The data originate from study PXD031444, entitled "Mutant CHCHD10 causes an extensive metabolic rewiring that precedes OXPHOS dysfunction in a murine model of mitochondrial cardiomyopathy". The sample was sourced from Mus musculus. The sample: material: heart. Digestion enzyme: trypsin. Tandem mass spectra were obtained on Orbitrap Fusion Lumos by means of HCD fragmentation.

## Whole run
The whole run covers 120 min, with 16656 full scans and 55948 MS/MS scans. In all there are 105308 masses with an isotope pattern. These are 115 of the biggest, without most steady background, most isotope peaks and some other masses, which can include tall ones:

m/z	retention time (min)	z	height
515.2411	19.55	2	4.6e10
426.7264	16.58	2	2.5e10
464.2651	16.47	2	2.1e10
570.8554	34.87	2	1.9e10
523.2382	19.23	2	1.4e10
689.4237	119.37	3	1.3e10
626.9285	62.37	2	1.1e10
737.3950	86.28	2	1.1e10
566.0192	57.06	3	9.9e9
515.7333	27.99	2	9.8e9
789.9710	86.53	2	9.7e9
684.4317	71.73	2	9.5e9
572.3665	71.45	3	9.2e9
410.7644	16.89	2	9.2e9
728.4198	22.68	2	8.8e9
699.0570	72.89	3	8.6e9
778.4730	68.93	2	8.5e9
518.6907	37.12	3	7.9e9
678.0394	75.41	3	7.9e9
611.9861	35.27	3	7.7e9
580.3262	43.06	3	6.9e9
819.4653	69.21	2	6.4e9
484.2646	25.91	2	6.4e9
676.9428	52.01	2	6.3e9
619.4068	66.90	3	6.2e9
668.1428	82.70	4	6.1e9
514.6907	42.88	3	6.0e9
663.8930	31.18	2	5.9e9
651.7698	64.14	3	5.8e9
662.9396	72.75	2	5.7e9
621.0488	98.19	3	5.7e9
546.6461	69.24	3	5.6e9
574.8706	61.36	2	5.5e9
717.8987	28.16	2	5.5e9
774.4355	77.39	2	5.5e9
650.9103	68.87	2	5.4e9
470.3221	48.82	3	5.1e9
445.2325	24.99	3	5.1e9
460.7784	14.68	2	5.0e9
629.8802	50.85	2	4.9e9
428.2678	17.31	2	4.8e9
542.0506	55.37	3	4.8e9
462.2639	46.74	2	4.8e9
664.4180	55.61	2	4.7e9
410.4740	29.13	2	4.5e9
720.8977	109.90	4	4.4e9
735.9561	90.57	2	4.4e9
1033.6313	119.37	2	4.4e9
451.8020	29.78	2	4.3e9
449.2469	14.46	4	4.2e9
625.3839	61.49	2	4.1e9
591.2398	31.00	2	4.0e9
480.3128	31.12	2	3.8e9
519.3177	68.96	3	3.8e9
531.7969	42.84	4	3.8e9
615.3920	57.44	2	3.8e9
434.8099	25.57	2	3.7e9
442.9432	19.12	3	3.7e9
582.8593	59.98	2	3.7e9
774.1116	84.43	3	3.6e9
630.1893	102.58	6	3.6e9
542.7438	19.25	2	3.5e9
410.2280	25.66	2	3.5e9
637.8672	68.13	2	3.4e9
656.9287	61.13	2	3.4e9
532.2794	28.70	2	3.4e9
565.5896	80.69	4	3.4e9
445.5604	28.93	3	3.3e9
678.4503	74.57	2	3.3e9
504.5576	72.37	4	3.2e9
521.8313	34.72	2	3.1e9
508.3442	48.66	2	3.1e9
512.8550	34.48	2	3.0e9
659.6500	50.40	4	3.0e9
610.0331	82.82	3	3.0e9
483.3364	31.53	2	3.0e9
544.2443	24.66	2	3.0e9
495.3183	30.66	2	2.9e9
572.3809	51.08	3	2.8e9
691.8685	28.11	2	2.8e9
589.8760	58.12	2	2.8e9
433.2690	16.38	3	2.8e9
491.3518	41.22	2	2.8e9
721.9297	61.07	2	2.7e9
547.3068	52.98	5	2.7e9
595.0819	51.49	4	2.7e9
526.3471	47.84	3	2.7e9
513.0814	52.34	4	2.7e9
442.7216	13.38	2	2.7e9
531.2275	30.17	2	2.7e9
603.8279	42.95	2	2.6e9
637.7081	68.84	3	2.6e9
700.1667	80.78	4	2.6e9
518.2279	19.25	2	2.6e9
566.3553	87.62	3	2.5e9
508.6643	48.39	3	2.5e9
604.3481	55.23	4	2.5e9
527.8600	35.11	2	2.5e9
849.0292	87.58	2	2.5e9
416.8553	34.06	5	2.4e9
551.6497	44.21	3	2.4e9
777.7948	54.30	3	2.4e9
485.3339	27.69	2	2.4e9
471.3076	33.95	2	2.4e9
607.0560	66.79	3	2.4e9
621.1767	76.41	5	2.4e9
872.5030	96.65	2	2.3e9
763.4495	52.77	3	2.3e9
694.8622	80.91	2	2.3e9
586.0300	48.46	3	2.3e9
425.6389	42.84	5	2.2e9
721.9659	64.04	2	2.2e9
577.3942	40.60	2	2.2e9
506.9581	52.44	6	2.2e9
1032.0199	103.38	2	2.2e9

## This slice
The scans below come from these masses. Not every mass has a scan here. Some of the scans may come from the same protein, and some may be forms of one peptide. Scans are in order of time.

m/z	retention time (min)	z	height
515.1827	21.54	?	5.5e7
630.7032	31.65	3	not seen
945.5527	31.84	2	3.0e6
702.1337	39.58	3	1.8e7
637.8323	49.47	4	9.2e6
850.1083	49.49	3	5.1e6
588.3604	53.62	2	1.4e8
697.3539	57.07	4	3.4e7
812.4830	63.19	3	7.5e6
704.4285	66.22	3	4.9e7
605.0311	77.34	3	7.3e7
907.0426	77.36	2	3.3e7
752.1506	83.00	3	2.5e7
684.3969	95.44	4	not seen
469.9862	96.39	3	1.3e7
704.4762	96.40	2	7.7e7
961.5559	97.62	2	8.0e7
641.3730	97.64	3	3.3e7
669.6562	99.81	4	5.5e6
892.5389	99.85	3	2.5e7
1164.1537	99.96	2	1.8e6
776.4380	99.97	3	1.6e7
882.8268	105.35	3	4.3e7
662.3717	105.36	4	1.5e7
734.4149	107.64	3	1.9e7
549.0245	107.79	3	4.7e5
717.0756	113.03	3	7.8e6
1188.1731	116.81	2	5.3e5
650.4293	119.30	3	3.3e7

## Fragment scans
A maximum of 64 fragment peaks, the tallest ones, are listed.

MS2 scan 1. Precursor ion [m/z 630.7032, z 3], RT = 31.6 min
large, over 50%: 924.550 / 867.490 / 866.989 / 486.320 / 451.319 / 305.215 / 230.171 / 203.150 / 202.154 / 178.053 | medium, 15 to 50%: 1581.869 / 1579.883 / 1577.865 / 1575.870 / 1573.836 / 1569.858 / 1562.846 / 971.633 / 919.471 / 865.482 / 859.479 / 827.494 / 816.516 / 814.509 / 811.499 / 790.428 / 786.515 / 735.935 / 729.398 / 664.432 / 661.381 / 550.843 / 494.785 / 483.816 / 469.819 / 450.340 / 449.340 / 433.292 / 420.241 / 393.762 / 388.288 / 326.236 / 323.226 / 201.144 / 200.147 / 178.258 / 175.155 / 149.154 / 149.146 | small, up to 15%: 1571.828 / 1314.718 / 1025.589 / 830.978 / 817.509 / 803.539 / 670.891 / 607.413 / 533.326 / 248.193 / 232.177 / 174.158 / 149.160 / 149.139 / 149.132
Candidate sequences:
1) (+304.21)-DLQEEPAPVRK(+304.21) (99%)
Ions assigned: y6(2+) = 486.320; whole tag = 305.215; y1 = 451.319; b5 = 919.471; b1 = 420.241; y6 = 971.633; b4 = 790.428; y10(2+) = 735.935; b3 = 661.381; y4-NH3(2+) = 393.762; y7(2+) = 550.843; y4-NH3 = 786.515; b2 = 533.326; y4 = 803.539

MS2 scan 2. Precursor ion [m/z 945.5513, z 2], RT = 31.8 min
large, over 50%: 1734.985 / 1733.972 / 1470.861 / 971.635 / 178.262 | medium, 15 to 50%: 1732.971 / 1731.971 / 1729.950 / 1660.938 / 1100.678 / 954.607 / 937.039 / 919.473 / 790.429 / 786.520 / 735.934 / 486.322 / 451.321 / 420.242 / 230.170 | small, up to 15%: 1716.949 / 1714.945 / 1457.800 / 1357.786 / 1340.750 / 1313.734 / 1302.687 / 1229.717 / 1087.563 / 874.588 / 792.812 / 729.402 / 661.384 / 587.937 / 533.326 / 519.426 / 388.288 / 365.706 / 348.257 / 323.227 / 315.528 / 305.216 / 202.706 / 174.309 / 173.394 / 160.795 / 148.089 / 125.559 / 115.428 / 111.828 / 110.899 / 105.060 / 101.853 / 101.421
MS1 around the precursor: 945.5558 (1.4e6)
Same neutral mass as scan 1, in a different charge state and at about the same time. Recurring here: scan 1's b2, b3, b4, b5, y1, y6, y6(2+) and y10(2+).
Candidate sequences:
1) (+304.21)-DLQEEPAPVRK(+304.21) (99%)
Ions assigned: y6 = 971.635; y10 = 1470.861; b1 = 420.242; y7 = 1100.678; b5 = 919.473; y6-NH3 = 954.607; y10(2+) = 735.934; b4 = 790.429; parent-NH3(2+) = 937.039; y4-NH3 = 786.520; y1 = 451.321; y6(2+) = 486.322; b7 = 1087.563; b2 = 533.326; b3 = 661.384; y9 = 1357.786; y8 = 1229.717; y9-NH3 = 1340.750; whole tag = 305.216; y5 = 874.588

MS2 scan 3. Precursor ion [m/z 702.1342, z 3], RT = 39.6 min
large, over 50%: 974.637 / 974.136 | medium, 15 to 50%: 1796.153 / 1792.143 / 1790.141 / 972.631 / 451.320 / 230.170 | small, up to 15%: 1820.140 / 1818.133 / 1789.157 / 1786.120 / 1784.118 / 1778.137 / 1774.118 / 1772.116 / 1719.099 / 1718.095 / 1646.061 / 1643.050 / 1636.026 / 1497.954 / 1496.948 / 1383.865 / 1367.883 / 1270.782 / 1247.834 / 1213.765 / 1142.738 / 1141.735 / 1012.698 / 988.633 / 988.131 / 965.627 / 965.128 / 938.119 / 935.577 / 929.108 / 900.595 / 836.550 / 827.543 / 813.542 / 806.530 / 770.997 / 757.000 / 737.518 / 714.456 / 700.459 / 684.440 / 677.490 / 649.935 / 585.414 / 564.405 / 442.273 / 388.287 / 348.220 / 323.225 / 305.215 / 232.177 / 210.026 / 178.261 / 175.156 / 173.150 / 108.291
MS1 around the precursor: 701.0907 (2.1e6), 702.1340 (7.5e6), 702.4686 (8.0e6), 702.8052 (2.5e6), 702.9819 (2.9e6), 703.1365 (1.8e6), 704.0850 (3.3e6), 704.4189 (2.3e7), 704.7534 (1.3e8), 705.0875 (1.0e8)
Candidate sequences:
1) (+304.21)-K(+304.21)K(+304.21)EELLK(+304.21) (40%)
2) (+304.21)-K(+304.21)K(+304.21)EEIIK(+304.21) (40%)
3) (+304.21)-K(+304.21)K(+304.21)EEILK(+304.21) (15%)
Ions assigned under the best match: y1 = 451.320; whole tag = 305.215; b4(2+) = 714.456; b6(2+) = 827.543; y2 = 564.405; b5(2+) = 770.997; b1 = 737.518; y3 = 677.490; y5 = 935.577; y4 = 806.530; b3(2+) = 649.935; y6 = 1367.883; y6(2+) = 684.440; b2(2+) = 585.414

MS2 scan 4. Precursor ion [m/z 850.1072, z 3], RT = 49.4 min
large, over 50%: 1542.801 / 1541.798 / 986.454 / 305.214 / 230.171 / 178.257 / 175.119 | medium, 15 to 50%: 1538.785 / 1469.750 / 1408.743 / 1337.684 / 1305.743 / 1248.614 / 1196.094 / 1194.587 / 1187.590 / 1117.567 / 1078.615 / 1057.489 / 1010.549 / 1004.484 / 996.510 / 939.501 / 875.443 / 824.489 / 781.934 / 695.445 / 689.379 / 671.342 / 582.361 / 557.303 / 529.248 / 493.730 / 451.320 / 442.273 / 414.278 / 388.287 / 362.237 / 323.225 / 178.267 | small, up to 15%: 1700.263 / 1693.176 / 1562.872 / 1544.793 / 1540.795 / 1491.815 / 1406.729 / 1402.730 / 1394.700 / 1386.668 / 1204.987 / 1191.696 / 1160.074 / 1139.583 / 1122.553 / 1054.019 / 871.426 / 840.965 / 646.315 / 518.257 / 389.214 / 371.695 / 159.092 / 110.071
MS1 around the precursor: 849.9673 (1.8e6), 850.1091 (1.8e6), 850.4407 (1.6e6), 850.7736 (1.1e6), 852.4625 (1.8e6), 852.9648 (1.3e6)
Candidate sequences:
1) (+304.21)-HDNAEDAWNLK(+304.21)QEVDR (99%)
Ions assigned: y1 = 175.119; whole tag = 305.214; b6 = 986.454; y10(2+) = 781.934; b2 = 557.303; b6(2+) = 493.730; b1 = 442.273; y8 = 1305.743; y14(2+) = 996.510; b15(2+) = 1187.590; y6 = 1078.615; a1 = 414.278; b7 = 1057.489; b3 = 671.342; b7(2+) = 529.248; b5 = 871.426; y3 = 389.214; y7 = 1191.696; y15(2+) = 1054.019; Imm-H = 110.071; Imm-W = 159.092; y10 = 1562.872; y5 = 646.315; b4(2+) = 371.695; y4 = 518.257; y9 = 1491.815

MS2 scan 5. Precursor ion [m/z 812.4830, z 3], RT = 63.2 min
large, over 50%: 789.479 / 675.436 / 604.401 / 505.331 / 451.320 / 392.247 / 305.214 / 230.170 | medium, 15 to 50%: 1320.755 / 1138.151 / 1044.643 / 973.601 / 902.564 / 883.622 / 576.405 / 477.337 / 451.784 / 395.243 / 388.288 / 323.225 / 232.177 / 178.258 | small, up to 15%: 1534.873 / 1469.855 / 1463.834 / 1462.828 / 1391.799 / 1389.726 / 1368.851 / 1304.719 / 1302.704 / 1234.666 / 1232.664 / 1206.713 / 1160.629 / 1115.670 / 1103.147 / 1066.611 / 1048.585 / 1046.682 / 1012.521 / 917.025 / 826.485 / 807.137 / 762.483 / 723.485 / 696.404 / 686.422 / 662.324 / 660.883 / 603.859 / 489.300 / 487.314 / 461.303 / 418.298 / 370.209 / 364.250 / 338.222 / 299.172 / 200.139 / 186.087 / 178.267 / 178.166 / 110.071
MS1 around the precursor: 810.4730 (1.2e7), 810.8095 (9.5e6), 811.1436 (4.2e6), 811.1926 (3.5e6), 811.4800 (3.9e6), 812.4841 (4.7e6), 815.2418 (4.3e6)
Candidate sequences:
1) (+304.21)-SLVANLAAANC(+57.02)YK(+304.21)K(+304.21) (99%)
Ions assigned: b5 = 789.479; b3 = 604.401; b2 = 505.331; y1 = 451.320; whole tag = 305.214; b1 = 392.247; b4 = 675.436; b7 = 973.601; b6 = 902.564; a3 = 576.405; a2 = 477.337; y5 = 1320.755; b8 = 1044.643; y2 = 883.622; y7+i = 1463.834; y6 = 1391.799; y7 = 1462.828; y4 = 1206.713; int(AN) = 186.087; y6(2+) = 696.404; b9 = 1115.670; y3 = 1046.682; int(ANL) = 299.172; y5(2+) = 660.883; b2-H2O = 487.314; y4(2+) = 603.859; int(ANLA) = 370.209; a1 = 364.250

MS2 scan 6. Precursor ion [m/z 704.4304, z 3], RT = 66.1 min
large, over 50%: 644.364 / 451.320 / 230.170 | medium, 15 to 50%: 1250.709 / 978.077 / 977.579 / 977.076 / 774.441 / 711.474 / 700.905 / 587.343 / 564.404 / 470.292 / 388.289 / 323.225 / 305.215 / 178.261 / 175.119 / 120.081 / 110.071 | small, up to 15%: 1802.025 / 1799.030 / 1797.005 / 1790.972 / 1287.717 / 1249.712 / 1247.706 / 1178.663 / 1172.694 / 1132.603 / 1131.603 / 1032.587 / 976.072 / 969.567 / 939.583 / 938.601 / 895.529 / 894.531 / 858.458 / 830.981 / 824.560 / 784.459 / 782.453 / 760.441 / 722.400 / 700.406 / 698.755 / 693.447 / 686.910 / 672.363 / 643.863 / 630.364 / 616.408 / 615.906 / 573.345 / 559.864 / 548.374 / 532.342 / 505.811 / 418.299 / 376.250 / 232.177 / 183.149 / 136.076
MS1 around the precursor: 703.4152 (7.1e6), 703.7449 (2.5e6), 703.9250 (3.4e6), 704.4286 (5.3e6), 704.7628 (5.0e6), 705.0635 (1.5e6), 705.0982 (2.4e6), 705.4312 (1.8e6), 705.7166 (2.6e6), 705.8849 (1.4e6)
Candidate sequences:
1) (+304.21)-SK(+304.21)DAYNIFLK(+304.21) (98%)
Ions assigned: b6(2+) = 644.364; y1 = 451.320; b3(2+) = 470.292; y3 = 711.474; y2 = 564.404; whole tag = 305.215; b7(2+) = 700.905; b5(2+) = 587.343; Imm-F = 120.081; b8(2+) = 774.441; b4(2+) = 505.811; b6 = 1287.717; y5 = 938.601; Imm-Y = 136.076; y7 = 1172.694; b3 = 939.583; b9(2+) = 830.981; parent-NH3(3+) = 698.755

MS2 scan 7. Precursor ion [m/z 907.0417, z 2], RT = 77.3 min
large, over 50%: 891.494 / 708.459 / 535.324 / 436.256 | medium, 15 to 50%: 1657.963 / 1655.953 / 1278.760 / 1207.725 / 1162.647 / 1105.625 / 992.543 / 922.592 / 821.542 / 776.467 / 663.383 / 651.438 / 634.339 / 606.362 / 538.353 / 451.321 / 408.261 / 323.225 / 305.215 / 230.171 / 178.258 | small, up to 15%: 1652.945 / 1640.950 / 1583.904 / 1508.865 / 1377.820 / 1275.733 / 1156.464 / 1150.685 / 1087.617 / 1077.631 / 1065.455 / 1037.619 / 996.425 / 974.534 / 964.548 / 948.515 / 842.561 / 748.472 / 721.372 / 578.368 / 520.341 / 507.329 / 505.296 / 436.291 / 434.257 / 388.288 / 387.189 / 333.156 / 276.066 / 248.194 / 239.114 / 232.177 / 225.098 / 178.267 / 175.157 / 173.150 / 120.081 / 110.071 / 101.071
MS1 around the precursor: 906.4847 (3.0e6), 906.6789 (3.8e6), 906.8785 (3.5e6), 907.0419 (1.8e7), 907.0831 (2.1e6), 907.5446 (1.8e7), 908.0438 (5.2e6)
Candidate sequences:
1) (+304.21)-MVAGLDTIGLSK(+304.21) (99%)
Ions assigned: b1 = 436.256; y4 = 708.459; b2 = 535.324; b6 = 891.494; y2 = 538.353; y1 = 451.321; b3 = 606.362; whole tag = 305.215; b7 = 992.543; b4 = 663.383; y6 = 922.592; a1 = 408.261; b9 = 1162.647; b5 = 776.467; y3 = 651.438; b8 = 1105.625; y10 = 1278.760; y5 = 821.542; y9 = 1207.725; y7 = 1037.619; a2 = 507.329; b7-H2O = 974.534; b8-H2O = 1087.617; a5 = 748.472; b10 = 1275.733; a8 = 1077.631; y11 = 1377.820; a7 = 964.548; a3 = 578.368; int(GLDT) = 387.189; y2-H2O = 520.341

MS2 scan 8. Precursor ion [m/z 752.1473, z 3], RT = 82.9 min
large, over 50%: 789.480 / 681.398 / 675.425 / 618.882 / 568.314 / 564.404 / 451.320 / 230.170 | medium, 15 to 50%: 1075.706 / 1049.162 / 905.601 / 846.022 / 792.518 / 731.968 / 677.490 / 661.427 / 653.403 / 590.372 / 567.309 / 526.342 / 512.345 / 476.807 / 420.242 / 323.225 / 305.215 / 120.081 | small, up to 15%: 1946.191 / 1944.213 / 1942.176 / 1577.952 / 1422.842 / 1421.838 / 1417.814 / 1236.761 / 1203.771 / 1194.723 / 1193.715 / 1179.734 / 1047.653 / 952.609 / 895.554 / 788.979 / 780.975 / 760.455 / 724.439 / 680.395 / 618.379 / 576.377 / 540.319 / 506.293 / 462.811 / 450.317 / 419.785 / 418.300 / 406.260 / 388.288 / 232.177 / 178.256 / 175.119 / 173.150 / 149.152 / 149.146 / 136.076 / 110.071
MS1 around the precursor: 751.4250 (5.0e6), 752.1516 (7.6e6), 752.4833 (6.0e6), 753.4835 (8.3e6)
Candidate sequences:
1) (+304.21)-TK(+304.21)NVQGIIDILK(+304.21) (99%)
Ions assigned: y1 = 451.320; b6(2+) = 618.882; b9(2+) = 789.480; y2 = 564.404; b7(2+) = 675.425; b5(2+) = 590.372; y3 = 677.490; y4 = 792.518; whole tag = 305.215; y5 = 905.601; b3(2+) = 476.807; b4(2+) = 526.342; b8(2+) = 731.968; y7 = 1075.706; b10(2+) = 846.022; b9 = 1577.952; b3 = 952.609; b1 = 406.260; y8 = 1203.771; b6 = 1236.761; b2(2+) = 419.785; b5 = 1179.734

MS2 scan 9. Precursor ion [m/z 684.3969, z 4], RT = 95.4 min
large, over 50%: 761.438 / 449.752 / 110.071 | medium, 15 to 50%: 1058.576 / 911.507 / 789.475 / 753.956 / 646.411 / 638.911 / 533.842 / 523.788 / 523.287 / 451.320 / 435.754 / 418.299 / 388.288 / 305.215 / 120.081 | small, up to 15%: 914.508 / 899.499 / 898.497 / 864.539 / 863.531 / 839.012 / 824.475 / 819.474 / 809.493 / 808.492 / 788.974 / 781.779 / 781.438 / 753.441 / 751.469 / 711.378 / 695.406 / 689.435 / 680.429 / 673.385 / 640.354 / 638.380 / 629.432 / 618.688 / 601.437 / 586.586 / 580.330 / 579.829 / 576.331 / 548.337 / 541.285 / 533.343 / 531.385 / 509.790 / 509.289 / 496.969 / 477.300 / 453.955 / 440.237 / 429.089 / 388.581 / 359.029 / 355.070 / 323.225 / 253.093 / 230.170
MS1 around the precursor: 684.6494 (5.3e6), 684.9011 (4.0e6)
Candidate sequences:
1) (+304.21)-TK(+304.21)DLPITEAVFSALVTGHAR (99%)
Ions assigned: Imm-H = 110.071; b4(2+) = 533.842; b9(2+) = 789.475; Imm-F = 120.081; whole tag = 305.215; b8(2+) = 753.956; b6(2+) = 638.911; y9 = 911.507; y10 = 1058.576; y6 = 640.354; y5 = 541.285; y7 = 753.441; b7-H2O(2+) = 680.429; b3(2+) = 477.300; b7(2+) = 689.435; y8 = 824.475; b10(2+) = 839.012; y4 = 440.237

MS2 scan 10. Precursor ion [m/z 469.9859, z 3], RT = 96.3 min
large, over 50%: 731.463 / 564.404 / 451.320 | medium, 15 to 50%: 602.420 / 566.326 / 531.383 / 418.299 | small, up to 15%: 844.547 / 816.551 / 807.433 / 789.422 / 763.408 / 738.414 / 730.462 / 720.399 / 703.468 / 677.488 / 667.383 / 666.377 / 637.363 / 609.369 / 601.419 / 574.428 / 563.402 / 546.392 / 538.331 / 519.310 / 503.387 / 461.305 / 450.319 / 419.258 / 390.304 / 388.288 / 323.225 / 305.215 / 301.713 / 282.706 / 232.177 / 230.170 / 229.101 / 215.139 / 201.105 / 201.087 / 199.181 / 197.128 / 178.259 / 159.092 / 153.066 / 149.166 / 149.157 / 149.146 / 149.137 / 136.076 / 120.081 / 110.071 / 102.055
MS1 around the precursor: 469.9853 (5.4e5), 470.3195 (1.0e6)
Candidate sequences:
1) (+304.21)-LLAEILK(+304.21) (95%)
Ions assigned: b4 = 731.463; y1 = 451.320; y2 = 564.404; b3 = 602.420; b2 = 531.383; b1 = 418.299; b5 = 844.547; a4 = 703.468; Imm-E = 102.055; whole tag = 305.215; a1 = 390.304; y3 = 677.488; int(AE) = 201.087; y2(2+) = 282.706; a3 = 574.428; a2 = 503.387; a5 = 816.551; y2-H2O = 546.392

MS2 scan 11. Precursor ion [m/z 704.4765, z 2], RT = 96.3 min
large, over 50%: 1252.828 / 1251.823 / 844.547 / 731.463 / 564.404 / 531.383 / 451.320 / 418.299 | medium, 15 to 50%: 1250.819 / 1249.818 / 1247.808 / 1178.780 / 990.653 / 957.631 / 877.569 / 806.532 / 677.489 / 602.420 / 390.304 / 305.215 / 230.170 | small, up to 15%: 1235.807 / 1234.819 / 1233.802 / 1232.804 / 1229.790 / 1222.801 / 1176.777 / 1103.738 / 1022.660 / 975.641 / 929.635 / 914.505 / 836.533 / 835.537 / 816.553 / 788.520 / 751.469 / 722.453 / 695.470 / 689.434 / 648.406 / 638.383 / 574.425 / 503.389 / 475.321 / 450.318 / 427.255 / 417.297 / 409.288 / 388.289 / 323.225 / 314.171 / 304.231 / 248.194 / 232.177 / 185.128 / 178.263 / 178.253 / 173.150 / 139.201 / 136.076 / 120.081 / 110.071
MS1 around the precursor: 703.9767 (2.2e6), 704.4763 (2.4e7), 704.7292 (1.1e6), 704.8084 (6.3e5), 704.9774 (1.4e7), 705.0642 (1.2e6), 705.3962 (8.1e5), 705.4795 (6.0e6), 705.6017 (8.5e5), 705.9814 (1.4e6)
Same neutral mass as scan 10, at another charge and at about the same time. The peaks in common include that scan's b1, b2, b3, b4, b5, y1, y2 and y3.
Candidate sequences:
1) (+304.21)-LLAEILK(+304.21) (98%)
Ions assigned: b1 = 418.299; b4 = 731.463; y1 = 451.320; b5 = 844.547; y2 = 564.404; b2 = 531.383; b6 = 957.631; b3 = 602.420; y6 = 990.653; y5 = 877.569; y3 = 677.489; a1 = 390.304; whole tag = 305.215; y4 = 806.532; a5 = 816.553; int(LAE) = 314.171; a2 = 503.389; y4-H2O = 788.520; parent-H2O(2+) = 695.470; int(LAEI) = 427.255; a3 = 574.425; a6 = 929.635; int(LA) = 185.128

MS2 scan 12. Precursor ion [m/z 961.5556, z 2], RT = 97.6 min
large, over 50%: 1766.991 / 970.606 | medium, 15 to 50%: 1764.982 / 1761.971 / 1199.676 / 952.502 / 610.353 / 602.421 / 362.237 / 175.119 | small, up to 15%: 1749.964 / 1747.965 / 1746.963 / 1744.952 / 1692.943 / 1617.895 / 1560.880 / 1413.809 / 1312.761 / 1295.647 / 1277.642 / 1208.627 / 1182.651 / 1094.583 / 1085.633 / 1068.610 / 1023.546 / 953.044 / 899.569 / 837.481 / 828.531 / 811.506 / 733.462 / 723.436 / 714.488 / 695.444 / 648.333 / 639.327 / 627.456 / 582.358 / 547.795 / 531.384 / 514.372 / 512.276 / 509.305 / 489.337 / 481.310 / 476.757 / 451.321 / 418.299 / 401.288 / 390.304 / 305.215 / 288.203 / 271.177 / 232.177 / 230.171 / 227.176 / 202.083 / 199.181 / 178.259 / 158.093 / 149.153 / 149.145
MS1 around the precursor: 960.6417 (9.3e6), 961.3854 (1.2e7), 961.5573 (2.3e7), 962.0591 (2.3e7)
Candidate sequences:
1) (+304.21)-GFTLNDAANSLLIIR (99%)
Ions assigned: y9 = 970.606; y1 = 175.119; b1 = 362.237; b3 = 610.353; b6 = 952.502; y11 = 1199.676; b2 = 509.305; y13 = 1413.809; y12 = 1312.761; b4 = 723.436; y10 = 1085.633; b7 = 1023.546; b8 = 1094.583; a2 = 481.310; whole tag = 305.215; y8 = 899.569; parent-NH3(2+) = 953.044; b5 = 837.481; y2-NH3 = 271.177; y6 = 714.488; y7 = 828.531; y7-NH3 = 811.506; y3 = 401.288; y14 = 1560.880; y2 = 288.203; y5 = 627.456; b13-NH3 = 1617.895; y4 = 514.372; y11-NH3 = 1182.651; b9 = 1208.627; a3 = 582.358; y10-NH3 = 1068.610; a4 = 695.444; b10-H2O = 1277.642; b10 = 1295.647; int(LL) = 227.176; int(NS) = 202.083; int(LL-CO) = 199.181; y1-NH3 = 158.093

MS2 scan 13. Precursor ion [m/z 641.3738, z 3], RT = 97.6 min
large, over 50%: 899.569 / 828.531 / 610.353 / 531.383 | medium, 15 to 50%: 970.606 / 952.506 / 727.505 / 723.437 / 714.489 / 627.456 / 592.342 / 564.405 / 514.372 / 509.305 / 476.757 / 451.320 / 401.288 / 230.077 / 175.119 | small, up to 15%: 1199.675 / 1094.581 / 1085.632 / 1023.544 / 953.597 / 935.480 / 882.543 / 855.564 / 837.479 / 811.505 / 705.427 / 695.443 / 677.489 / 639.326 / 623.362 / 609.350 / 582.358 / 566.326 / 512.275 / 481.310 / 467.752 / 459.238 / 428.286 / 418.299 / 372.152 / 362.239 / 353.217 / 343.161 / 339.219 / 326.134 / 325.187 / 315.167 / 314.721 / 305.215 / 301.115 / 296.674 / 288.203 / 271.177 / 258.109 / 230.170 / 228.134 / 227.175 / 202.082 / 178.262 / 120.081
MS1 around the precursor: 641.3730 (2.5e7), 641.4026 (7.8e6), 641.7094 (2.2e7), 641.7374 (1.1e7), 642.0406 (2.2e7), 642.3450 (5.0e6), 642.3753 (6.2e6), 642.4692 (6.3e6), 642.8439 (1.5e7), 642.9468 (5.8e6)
The same neutral mass as scan 12, in a different charge state and at about the same time. Recurring here: scan 12's y4, y5, y6, y7, y8, y9, y10 and y11.
Candidate sequences:
1) (+304.21)-GFTLNDAANSLLIIR (99%)
Ions assigned: b3 = 610.353; y7 = 828.531; y8 = 899.569; b4 = 723.437; b2 = 509.305; b3-H2O = 592.342; y6 = 714.489; y4 = 514.372; y1 = 175.119; y9 = 970.606; y5 = 627.456; b6 = 952.506; int(ND) = 230.077; y3 = 401.288; y10 = 1085.632; y8-NH3 = 882.543; y7-NH3 = 811.505; y2 = 288.203; y11 = 1199.675; b1 = 362.239; Imm-F = 120.081; int(NS) = 202.082; b5 = 837.479; int(LND) = 343.161; a4 = 695.443; a3 = 582.358; y2-NH3 = 271.177; b6-NH3 = 935.480; a2 = 481.310; b7 = 1023.544; b4-H2O = 705.427; int(LN) = 228.134; int(NDA) = 301.115; int(DAA) = 258.109; whole tag = 305.215; int(NSL) = 315.167; b8 = 1094.581; int(NDAA) = 372.152; int(LL) = 227.175

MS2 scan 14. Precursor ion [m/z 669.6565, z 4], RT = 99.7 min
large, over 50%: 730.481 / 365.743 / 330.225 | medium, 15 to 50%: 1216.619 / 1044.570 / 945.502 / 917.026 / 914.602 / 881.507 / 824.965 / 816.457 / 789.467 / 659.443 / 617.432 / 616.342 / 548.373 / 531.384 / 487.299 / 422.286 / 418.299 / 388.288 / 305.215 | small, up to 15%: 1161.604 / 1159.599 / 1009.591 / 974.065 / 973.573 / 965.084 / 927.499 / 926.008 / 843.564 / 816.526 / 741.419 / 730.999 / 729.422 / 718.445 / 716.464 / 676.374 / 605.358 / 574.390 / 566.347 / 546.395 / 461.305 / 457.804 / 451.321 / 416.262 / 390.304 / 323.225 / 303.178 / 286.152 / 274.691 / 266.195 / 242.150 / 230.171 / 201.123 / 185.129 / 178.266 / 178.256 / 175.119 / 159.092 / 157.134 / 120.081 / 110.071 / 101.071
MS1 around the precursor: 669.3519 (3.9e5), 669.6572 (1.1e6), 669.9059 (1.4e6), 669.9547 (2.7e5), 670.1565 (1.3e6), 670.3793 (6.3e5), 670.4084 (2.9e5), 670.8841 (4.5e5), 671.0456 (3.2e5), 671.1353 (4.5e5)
Candidate sequences:
1) (+304.21)-LIQALALK(+304.21)GDVESIEAIQR (99%)
Ions assigned: b4 = 730.481; b2 = 531.384; b3 = 659.443; b1 = 418.299; y8 = 945.502; y7 = 816.457; y11 = 1216.619; y5 = 616.342; whole tag = 305.215; y12(2+) = 824.965; y14(2+) = 917.026; y4 = 487.299; y9 = 1044.570; int(ALK(+304.21)) = 617.432; b6 = 914.602; y13(2+) = 881.507; int(K(+304.21)GD) = 605.358; b5 = 843.564; b10(2+) = 816.526; y1 = 175.119; int(LK(+304.21)GD) = 718.445; y6 = 729.422; int(LK(+304.21)) = 546.395; Imm-Q = 101.071; y10 = 1159.599; y3 = 416.262; int(AL-CO) = 157.134; y8-H2O = 927.499; int(AL) = 185.129; a1 = 390.304; y2-NH3 = 286.152; y2 = 303.178; int(IQ) = 242.150; y15(2+) = 973.573; b13-H2O(2+) = 965.084; int(SI) = 201.123

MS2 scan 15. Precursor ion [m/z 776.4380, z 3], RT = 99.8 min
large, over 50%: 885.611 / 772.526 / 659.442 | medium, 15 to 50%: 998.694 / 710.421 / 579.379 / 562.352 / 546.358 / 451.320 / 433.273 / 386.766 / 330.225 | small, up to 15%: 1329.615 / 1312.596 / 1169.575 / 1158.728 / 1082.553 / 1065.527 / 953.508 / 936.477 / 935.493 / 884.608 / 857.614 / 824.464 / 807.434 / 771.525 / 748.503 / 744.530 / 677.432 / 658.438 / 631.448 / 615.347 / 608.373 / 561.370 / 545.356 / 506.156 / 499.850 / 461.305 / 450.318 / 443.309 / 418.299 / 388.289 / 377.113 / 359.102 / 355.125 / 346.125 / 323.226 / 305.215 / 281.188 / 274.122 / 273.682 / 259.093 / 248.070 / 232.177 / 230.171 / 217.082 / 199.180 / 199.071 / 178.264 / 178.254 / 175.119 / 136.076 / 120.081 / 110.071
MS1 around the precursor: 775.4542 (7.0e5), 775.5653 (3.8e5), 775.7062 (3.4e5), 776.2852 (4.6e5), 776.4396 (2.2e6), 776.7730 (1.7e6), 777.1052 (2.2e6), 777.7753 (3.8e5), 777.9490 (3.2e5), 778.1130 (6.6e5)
Candidate sequences:
1) (+304.21)-QLLLLLC(+57.02)SEENMQK(+304.21) (99%)
Ions assigned: b4 = 772.526; b5 = 885.611; b3 = 659.442; y1 = 451.320; y2 = 579.379; b2 = 546.358; b6 = 998.694; b1 = 433.273; y2-NH3 = 562.352; y3 = 710.421; y4 = 824.464; whole tag = 305.215; y5 = 953.508; y2-H2O = 561.370; y7 = 1169.575; int(SE) = 217.082; a3 = 631.448; b7 = 1158.728; int(C(+57.02)SE-H2O) = 359.102; y5-NH3 = 936.477; a4 = 744.530; int(LC(+57.02)) = 274.122; y6 = 1082.553; int(C(+57.02)SE) = 377.113; y4-NH3 = 807.434; int(C(+57.02)SEE) = 506.156; int(C(+57.02)S) = 248.070; y8 = 1329.615; int(EE) = 259.093; int(SEE) = 346.125; a5 = 857.614; y5-H2O = 935.493; int(SE-H2O) = 199.071; y8-NH3 = 1312.596; y6-NH3 = 1065.527

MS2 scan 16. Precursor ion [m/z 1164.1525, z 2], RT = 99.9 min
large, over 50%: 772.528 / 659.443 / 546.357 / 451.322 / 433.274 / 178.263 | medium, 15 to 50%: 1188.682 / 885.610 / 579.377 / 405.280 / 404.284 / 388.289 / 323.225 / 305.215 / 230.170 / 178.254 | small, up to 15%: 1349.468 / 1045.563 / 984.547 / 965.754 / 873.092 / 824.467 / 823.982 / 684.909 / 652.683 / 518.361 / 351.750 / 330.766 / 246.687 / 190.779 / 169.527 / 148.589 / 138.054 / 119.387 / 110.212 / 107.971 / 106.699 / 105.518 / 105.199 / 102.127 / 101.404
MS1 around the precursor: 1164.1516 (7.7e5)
The same neutral mass as scan 15, in a different charge state and at about the same time. Shared peaks include that scan's b1, b2, b3, b4, b5, y1, y2 and y4.
Candidate sequences:
1) (+304.21)-QLLLLLC(+57.02)SEENMQK(+304.21) (99%)
Ions assigned: b3 = 659.443; b1 = 433.274; b4 = 772.528; y1 = 451.322; b2 = 546.357; whole tag = 305.215; b5 = 885.610; y2 = 579.377; a1 = 405.280; y4 = 824.467; a2 = 518.361

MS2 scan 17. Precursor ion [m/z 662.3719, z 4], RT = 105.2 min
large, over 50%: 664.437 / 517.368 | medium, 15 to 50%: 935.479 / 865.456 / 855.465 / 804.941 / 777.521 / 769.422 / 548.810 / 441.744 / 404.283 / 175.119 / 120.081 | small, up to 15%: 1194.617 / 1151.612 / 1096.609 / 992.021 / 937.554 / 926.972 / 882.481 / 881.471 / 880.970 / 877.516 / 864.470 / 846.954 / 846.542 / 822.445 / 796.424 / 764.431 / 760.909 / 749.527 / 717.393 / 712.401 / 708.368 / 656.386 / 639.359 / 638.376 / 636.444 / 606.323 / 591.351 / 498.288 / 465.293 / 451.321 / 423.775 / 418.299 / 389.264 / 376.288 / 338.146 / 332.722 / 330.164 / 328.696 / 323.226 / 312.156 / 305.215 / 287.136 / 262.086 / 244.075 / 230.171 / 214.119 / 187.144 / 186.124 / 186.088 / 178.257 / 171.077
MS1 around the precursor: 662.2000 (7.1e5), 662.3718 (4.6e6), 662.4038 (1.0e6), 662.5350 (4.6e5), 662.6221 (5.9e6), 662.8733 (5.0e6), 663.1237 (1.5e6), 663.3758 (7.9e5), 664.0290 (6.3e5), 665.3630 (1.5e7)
Candidate sequences:
1) (+304.21)-VLFIC(+57.02)TANVIDTIPEPLRDR (99%)
Ions assigned: b3 = 664.437; b2 = 517.368; y9(2+) = 548.810; b4 = 777.521; Imm-F = 120.081; y13(2+) = 769.422; b1 = 404.283; y16(2+) = 935.479; y15(2+) = 855.465; y7(2+) = 441.744; y7-NH3 = 865.456; y14(2+) = 804.941; y1 = 175.119; y7 = 882.481; y10(2+) = 606.323; y12(2+) = 712.401; a3 = 636.444; y5 = 656.386; y5(2+) = 328.696; y16-NH3(2+) = 926.972; y7-H2O = 864.470; int(NV-CO) = 186.124; a1 = 376.288; whole tag = 305.215; int(PEPLRD) = 708.368; b5 = 937.554; int(IDT) = 330.164; y5-NH3 = 639.359; int(IDT-H2O) = 312.156; y13-NH3(2+) = 760.909; y15-NH3(2+) = 846.954; y10-NH3 = 1194.617; a4 = 749.527; y17(2+) = 992.021; y9 = 1096.609; int(NV) = 214.119; int(TAN) = 287.136; y5-H2O = 638.376; int(AN) = 186.088; int(C(+57.02)T) = 262.086; y14-NH3(2+) = 796.424; y8(2+) = 498.288; int(C(+57.02)T-H2O) = 244.075

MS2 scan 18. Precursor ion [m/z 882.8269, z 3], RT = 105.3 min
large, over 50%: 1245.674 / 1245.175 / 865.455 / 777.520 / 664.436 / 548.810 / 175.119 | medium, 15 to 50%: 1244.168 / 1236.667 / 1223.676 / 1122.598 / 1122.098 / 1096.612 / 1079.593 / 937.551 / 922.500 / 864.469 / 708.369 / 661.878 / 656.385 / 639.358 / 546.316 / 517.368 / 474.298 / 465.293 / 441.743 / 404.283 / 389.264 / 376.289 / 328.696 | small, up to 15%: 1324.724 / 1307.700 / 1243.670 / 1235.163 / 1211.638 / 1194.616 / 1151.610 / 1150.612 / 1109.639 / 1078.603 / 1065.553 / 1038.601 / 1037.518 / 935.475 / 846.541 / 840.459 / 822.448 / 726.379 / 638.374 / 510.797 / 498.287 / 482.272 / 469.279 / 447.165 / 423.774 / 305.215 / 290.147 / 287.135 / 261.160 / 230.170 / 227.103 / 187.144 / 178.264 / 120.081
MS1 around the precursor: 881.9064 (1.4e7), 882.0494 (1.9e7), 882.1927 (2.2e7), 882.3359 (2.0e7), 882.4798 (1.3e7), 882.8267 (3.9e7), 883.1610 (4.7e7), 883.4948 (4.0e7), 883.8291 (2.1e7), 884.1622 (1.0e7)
The same neutral mass as scan 17, in a different charge state and at about the same time. Shared peaks include that scan's y1, y5, y5(2+), y7(2+), y8(2+), y9, y9(2+) and y16(2+).
Candidate sequences:
1) (+304.21)-VLFIC(+57.02)TANVIDTIPEPLRDR (99%)
Ions assigned: b3 = 664.436; b4 = 777.520; y1 = 175.119; y9(2+) = 548.810; y7-NH3 = 865.455; b1 = 404.283; b2 = 517.368; y7(2+) = 441.743; y5(2+) = 328.696; y9 = 1096.612; b5 = 937.551; y19(2+)+i = 1122.598; b8 = 1223.676; int(PEPLRD) = 708.369; y5-NH3 = 639.358; y7-H2O = 864.469; y5 = 656.385; y9-NH3 = 1079.593; a1 = 376.289; y19(2+) = 1122.098; y10-NH3 = 1194.616; whole tag = 305.215; y9-H2O = 1078.603; y11-NH3 = 1307.700; b6 = 1038.601; Imm-F = 120.081; y5-H2O = 638.374; int(C(+57.02)TAN) = 447.165; y8(2+) = 498.287; int(PLRD) = 482.272; b7 = 1109.639; y10 = 1211.638; y2 = 290.147; int(PE) = 227.103; y18(2+) = 1065.553; int(TAN) = 287.135; y16(2+) = 935.475; int(LF) = 261.160; y11 = 1324.724

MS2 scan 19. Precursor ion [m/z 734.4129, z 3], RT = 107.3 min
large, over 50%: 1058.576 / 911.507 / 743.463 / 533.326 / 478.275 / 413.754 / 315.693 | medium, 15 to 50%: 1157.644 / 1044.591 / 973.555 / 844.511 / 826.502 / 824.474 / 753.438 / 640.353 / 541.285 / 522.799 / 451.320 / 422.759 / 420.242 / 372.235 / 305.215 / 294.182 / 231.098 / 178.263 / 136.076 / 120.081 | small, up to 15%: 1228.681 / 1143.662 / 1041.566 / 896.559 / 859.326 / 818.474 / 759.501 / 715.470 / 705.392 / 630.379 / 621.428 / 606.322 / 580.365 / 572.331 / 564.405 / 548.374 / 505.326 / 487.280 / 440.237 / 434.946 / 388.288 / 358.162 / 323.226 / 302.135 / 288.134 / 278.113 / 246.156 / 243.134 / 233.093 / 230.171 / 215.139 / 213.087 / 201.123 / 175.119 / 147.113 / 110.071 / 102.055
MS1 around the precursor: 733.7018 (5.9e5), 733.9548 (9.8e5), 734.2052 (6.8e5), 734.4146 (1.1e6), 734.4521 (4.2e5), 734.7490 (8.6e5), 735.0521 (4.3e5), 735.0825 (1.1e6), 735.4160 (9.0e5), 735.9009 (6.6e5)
Compared with scan 9, this peptide measures about 533.34 Da lighter. The peaks in common include that scan's y4, y5, y6, y7, y8, y9 and y10.
Candidate sequences:
1) (+304.21)-DLPITEAVFSALVTGHAR (99%)
Ions assigned: b2 = 533.326; y10 = 1058.576; b4 = 743.463; y9 = 911.507; y6 = 640.353; y7 = 753.438; y8 = 824.474; y5 = 541.285; b5-H2O = 826.502; b7 = 1044.591; b1 = 420.242; int(TE) = 231.098; Imm-F = 120.081; b6 = 973.555; y11 = 1157.644; whole tag = 305.215; b5 = 844.511; y4 = 440.237; Imm-E = 102.055; int(TE-H2O) = 213.087; Imm-H = 110.071; int(TEA) = 302.135; y1 = 175.119; y12 = 1228.681; b8 = 1143.662; a4 = 715.470; a2 = 505.326; b3 = 630.379; int(IT) = 215.139; y2 = 246.156; int(VT) = 201.123

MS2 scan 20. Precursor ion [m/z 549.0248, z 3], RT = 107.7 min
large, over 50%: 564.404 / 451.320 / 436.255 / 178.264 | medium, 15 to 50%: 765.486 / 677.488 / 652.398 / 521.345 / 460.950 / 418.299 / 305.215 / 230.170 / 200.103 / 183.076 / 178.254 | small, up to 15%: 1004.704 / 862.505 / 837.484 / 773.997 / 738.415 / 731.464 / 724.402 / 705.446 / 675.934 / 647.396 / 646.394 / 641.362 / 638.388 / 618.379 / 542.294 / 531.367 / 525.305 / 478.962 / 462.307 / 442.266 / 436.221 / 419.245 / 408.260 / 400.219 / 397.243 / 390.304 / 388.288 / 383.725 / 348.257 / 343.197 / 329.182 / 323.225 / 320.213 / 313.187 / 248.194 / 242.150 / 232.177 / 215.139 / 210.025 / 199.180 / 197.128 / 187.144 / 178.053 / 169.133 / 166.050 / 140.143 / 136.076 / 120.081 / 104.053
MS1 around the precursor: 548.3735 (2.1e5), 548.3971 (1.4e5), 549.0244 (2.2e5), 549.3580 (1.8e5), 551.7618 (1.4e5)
Candidate sequences:
1) AQLSAAVLTLLIK(+304.21) (99%)
Ions assigned: y1 = 451.320; y2 = 564.404; b2 = 200.103; whole tag = 305.215; y3 = 677.488; b2-NH3 = 183.076; b7 = 641.362; b9-H2O = 837.484; b6 = 542.294; b3 = 313.187; int(LSAA) = 343.197; y6 = 1004.704; int(QLS) = 329.182; int(AAV) = 242.150; b4 = 400.219

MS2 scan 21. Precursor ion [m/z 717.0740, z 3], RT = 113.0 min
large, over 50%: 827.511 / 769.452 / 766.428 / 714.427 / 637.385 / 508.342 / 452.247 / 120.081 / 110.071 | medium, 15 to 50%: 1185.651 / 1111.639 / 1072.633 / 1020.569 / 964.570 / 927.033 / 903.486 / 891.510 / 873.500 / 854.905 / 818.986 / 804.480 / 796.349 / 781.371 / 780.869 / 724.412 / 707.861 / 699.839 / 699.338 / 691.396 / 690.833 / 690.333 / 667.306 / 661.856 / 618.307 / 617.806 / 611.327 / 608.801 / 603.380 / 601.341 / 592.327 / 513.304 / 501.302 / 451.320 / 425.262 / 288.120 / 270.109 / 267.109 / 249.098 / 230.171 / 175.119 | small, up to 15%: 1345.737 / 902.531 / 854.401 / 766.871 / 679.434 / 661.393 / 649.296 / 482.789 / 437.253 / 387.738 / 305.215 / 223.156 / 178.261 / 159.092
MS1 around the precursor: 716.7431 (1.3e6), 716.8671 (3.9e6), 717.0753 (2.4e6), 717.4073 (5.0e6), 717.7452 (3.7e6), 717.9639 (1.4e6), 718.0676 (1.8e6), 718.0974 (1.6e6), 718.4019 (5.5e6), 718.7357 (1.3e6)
Candidate sequences:
1) (+304.21)-DATVLSFFHILNGAALR (99%)
Ions assigned: Imm-F = 120.081; Imm-H = 110.071; y7 = 714.427; y8 = 827.511; b4 = 691.396; y9 = 964.570; b6-H2O = 873.500; b3 = 592.327; y1 = 175.119; y6 = 601.341; b6 = 891.510; b5 = 804.480; y10 = 1111.639; b8 = 1185.651; b7-H2O = 1020.569; b9(2+) = 661.856; y12 = 1345.737; y9(2+) = 482.789; whole tag = 305.215

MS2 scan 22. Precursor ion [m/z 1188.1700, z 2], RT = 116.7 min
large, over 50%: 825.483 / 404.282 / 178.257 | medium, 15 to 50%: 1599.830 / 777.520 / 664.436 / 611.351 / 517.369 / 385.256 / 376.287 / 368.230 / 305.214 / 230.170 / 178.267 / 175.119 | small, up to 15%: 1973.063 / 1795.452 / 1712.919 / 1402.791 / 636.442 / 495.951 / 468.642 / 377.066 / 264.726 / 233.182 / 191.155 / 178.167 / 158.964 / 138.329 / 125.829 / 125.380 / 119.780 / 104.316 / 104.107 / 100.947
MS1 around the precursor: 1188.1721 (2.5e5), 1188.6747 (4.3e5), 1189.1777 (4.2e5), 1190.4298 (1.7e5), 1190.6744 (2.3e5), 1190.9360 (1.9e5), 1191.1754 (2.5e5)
Against scan 17, the neutral mass is about 271.13 Da lighter. The peaks in common include that scan's b1, b2, b3, b4 and y1. Moved by the same mass: that scan's y5 to 385.256 (y3 here), y7 to 611.351 (y5 here), y9 to 825.483 (y7 here).
Candidate sequences:
1) (+304.21)-VLFIC(+57.02)TANVIDTIPEPLR (90%)
Ions assigned: b1 = 404.282; y7 = 825.483; a1 = 376.287; b3 = 664.436; y3 = 385.256; b2 = 517.369; y5 = 611.351; whole tag = 305.214; y1 = 175.119; y3-NH3 = 368.230; b4 = 777.520; a3 = 636.442; b15-H2O = 1973.063

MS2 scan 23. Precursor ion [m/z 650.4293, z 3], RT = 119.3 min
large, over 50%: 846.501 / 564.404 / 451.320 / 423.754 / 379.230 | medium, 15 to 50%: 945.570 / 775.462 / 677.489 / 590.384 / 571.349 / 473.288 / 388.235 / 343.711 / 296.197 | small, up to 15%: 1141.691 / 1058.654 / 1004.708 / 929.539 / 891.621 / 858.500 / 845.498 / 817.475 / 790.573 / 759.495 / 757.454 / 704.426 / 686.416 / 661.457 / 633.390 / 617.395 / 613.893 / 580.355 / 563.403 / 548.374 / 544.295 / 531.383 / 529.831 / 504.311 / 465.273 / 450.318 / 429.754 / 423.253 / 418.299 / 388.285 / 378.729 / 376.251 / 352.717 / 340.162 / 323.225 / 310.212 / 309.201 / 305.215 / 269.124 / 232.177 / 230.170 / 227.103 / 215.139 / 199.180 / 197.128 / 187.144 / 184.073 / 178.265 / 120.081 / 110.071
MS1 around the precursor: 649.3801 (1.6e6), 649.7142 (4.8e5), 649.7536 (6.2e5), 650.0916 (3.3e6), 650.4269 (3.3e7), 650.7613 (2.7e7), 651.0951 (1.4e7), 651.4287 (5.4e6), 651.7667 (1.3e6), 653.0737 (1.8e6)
Against scan 20, the neutral mass is about 304.21 Da heavier. Recurring here: that scan's y1, y2, y3 and y6. Shifted by that mass: scan 20's b2 to 504.311, b3 to 617.395, b4 to 704.426, b6 to 846.501, b7 to 945.570.
Candidate sequences:
1) (+304.21)-AQLSAAVLTLLIK(+304.21) (99%)
Ions assigned: y1 = 451.320; b6 = 846.501; y2 = 564.404; y3 = 677.489; b7 = 945.570; b5 = 775.462; b4-H2O = 686.416; y4 = 790.573; b3 = 617.395; b2 = 504.311; y5 = 891.621; b9-H2O = 1141.691; b4 = 704.426; whole tag = 305.215; int(LT) = 215.139; int(LT-H2O) = 197.128; b5-H2O = 757.454; int(LT-CO) = 187.144; b1 = 376.251; y6 = 1004.708; b8 = 1058.654

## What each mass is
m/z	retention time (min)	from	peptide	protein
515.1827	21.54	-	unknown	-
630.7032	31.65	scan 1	(+304.21)-DLQEEPAPVRK(+304.21)	Lrpprc
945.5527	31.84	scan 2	(+304.21)-DLQEEPAPVRK(+304.21)	Lrpprc
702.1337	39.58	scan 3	(+304.21)-K(+304.21)K(+304.21)EELLK(+304.21) (I or L uncertain)	Rpl19 (or a close relative)
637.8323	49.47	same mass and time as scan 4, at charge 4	(+304.21)-HDNAEDAWNLK(+304.21)QEVDR	Lrpprc
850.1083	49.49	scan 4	(+304.21)-HDNAEDAWNLK(+304.21)QEVDR	Lrpprc
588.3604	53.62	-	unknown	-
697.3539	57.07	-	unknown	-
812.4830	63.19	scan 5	(+304.21)-SLVANLAAANC(+57.02)YK(+304.21)K(+304.21)	Adk
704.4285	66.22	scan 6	(+304.21)-SK(+304.21)DAYNIFLK(+304.21)	Lrpprc
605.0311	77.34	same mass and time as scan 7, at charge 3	(+304.21)-MVAGLDTIGLSK(+304.21)	Lrpprc
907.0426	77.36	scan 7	(+304.21)-MVAGLDTIGLSK(+304.21)	Lrpprc
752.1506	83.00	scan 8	(+304.21)-TK(+304.21)NVQGIIDILK(+304.21)	Lrpprc
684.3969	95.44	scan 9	(+304.21)-TK(+304.21)DLPITEAVFSALVTGHAR	Lrpprc
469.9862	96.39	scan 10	(+304.21)-LLAEILK(+304.21)	Lrpprc (or a close relative)
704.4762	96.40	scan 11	(+304.21)-LLAEILK(+304.21)	Lrpprc (or a close relative)
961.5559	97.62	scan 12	(+304.21)-GFTLNDAANSLLIIR	Lrpprc
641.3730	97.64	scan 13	(+304.21)-GFTLNDAANSLLIIR	Lrpprc
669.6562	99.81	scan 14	(+304.21)-LIQALALK(+304.21)GDVESIEAIQR	Lrpprc
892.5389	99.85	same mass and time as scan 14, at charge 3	(+304.21)-LIQALALK(+304.21)GDVESIEAIQR	Lrpprc
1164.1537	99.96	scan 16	(+304.21)-QLLLLLC(+57.02)SEENMQK(+304.21)	Lrpprc
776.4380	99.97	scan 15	(+304.21)-QLLLLLC(+57.02)SEENMQK(+304.21)	Lrpprc
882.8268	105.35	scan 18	(+304.21)-VLFIC(+57.02)TANVIDTIPEPLRDR	Lonp1
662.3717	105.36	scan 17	(+304.21)-VLFIC(+57.02)TANVIDTIPEPLRDR	Lonp1
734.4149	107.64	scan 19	(+304.21)-DLPITEAVFSALVTGHAR	Lrpprc
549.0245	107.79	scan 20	AQLSAAVLTLLIK(+304.21)	Lonp1
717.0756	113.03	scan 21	(+304.21)-DATVLSFFHILNGAALR	Lrpprc
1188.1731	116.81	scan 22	(+304.21)-VLFIC(+57.02)TANVIDTIPEPLR	Lonp1
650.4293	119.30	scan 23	(+304.21)-AQLSAAVLTLLIK(+304.21)	Lonp1

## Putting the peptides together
- Scans 1, 2, 4, 6, 7, 8, 9, 10, 11, 12, 13, 14, 15, 16, 19 and 21: 12 peptides of Leucine-rich PPR motif-containing protein, mitochondrial (Lrpprc, Q6PB66). These scans cover residues 67-77, 224-243, 451-462, 683-696, 723-738, 782-798, 994-1000, 1047-1056, 1098-1112 and 1144-1174 of its 1392 residues. 1 of the peptides could also come from a close relative.
- Scans 17, 18, 20, 22 and 23: 3 peptides of Lon protease homolog, mitochondrial (Lonp1, Q8CGK3). These scans cover residues 622-641 and 678-690 of its 949 residues.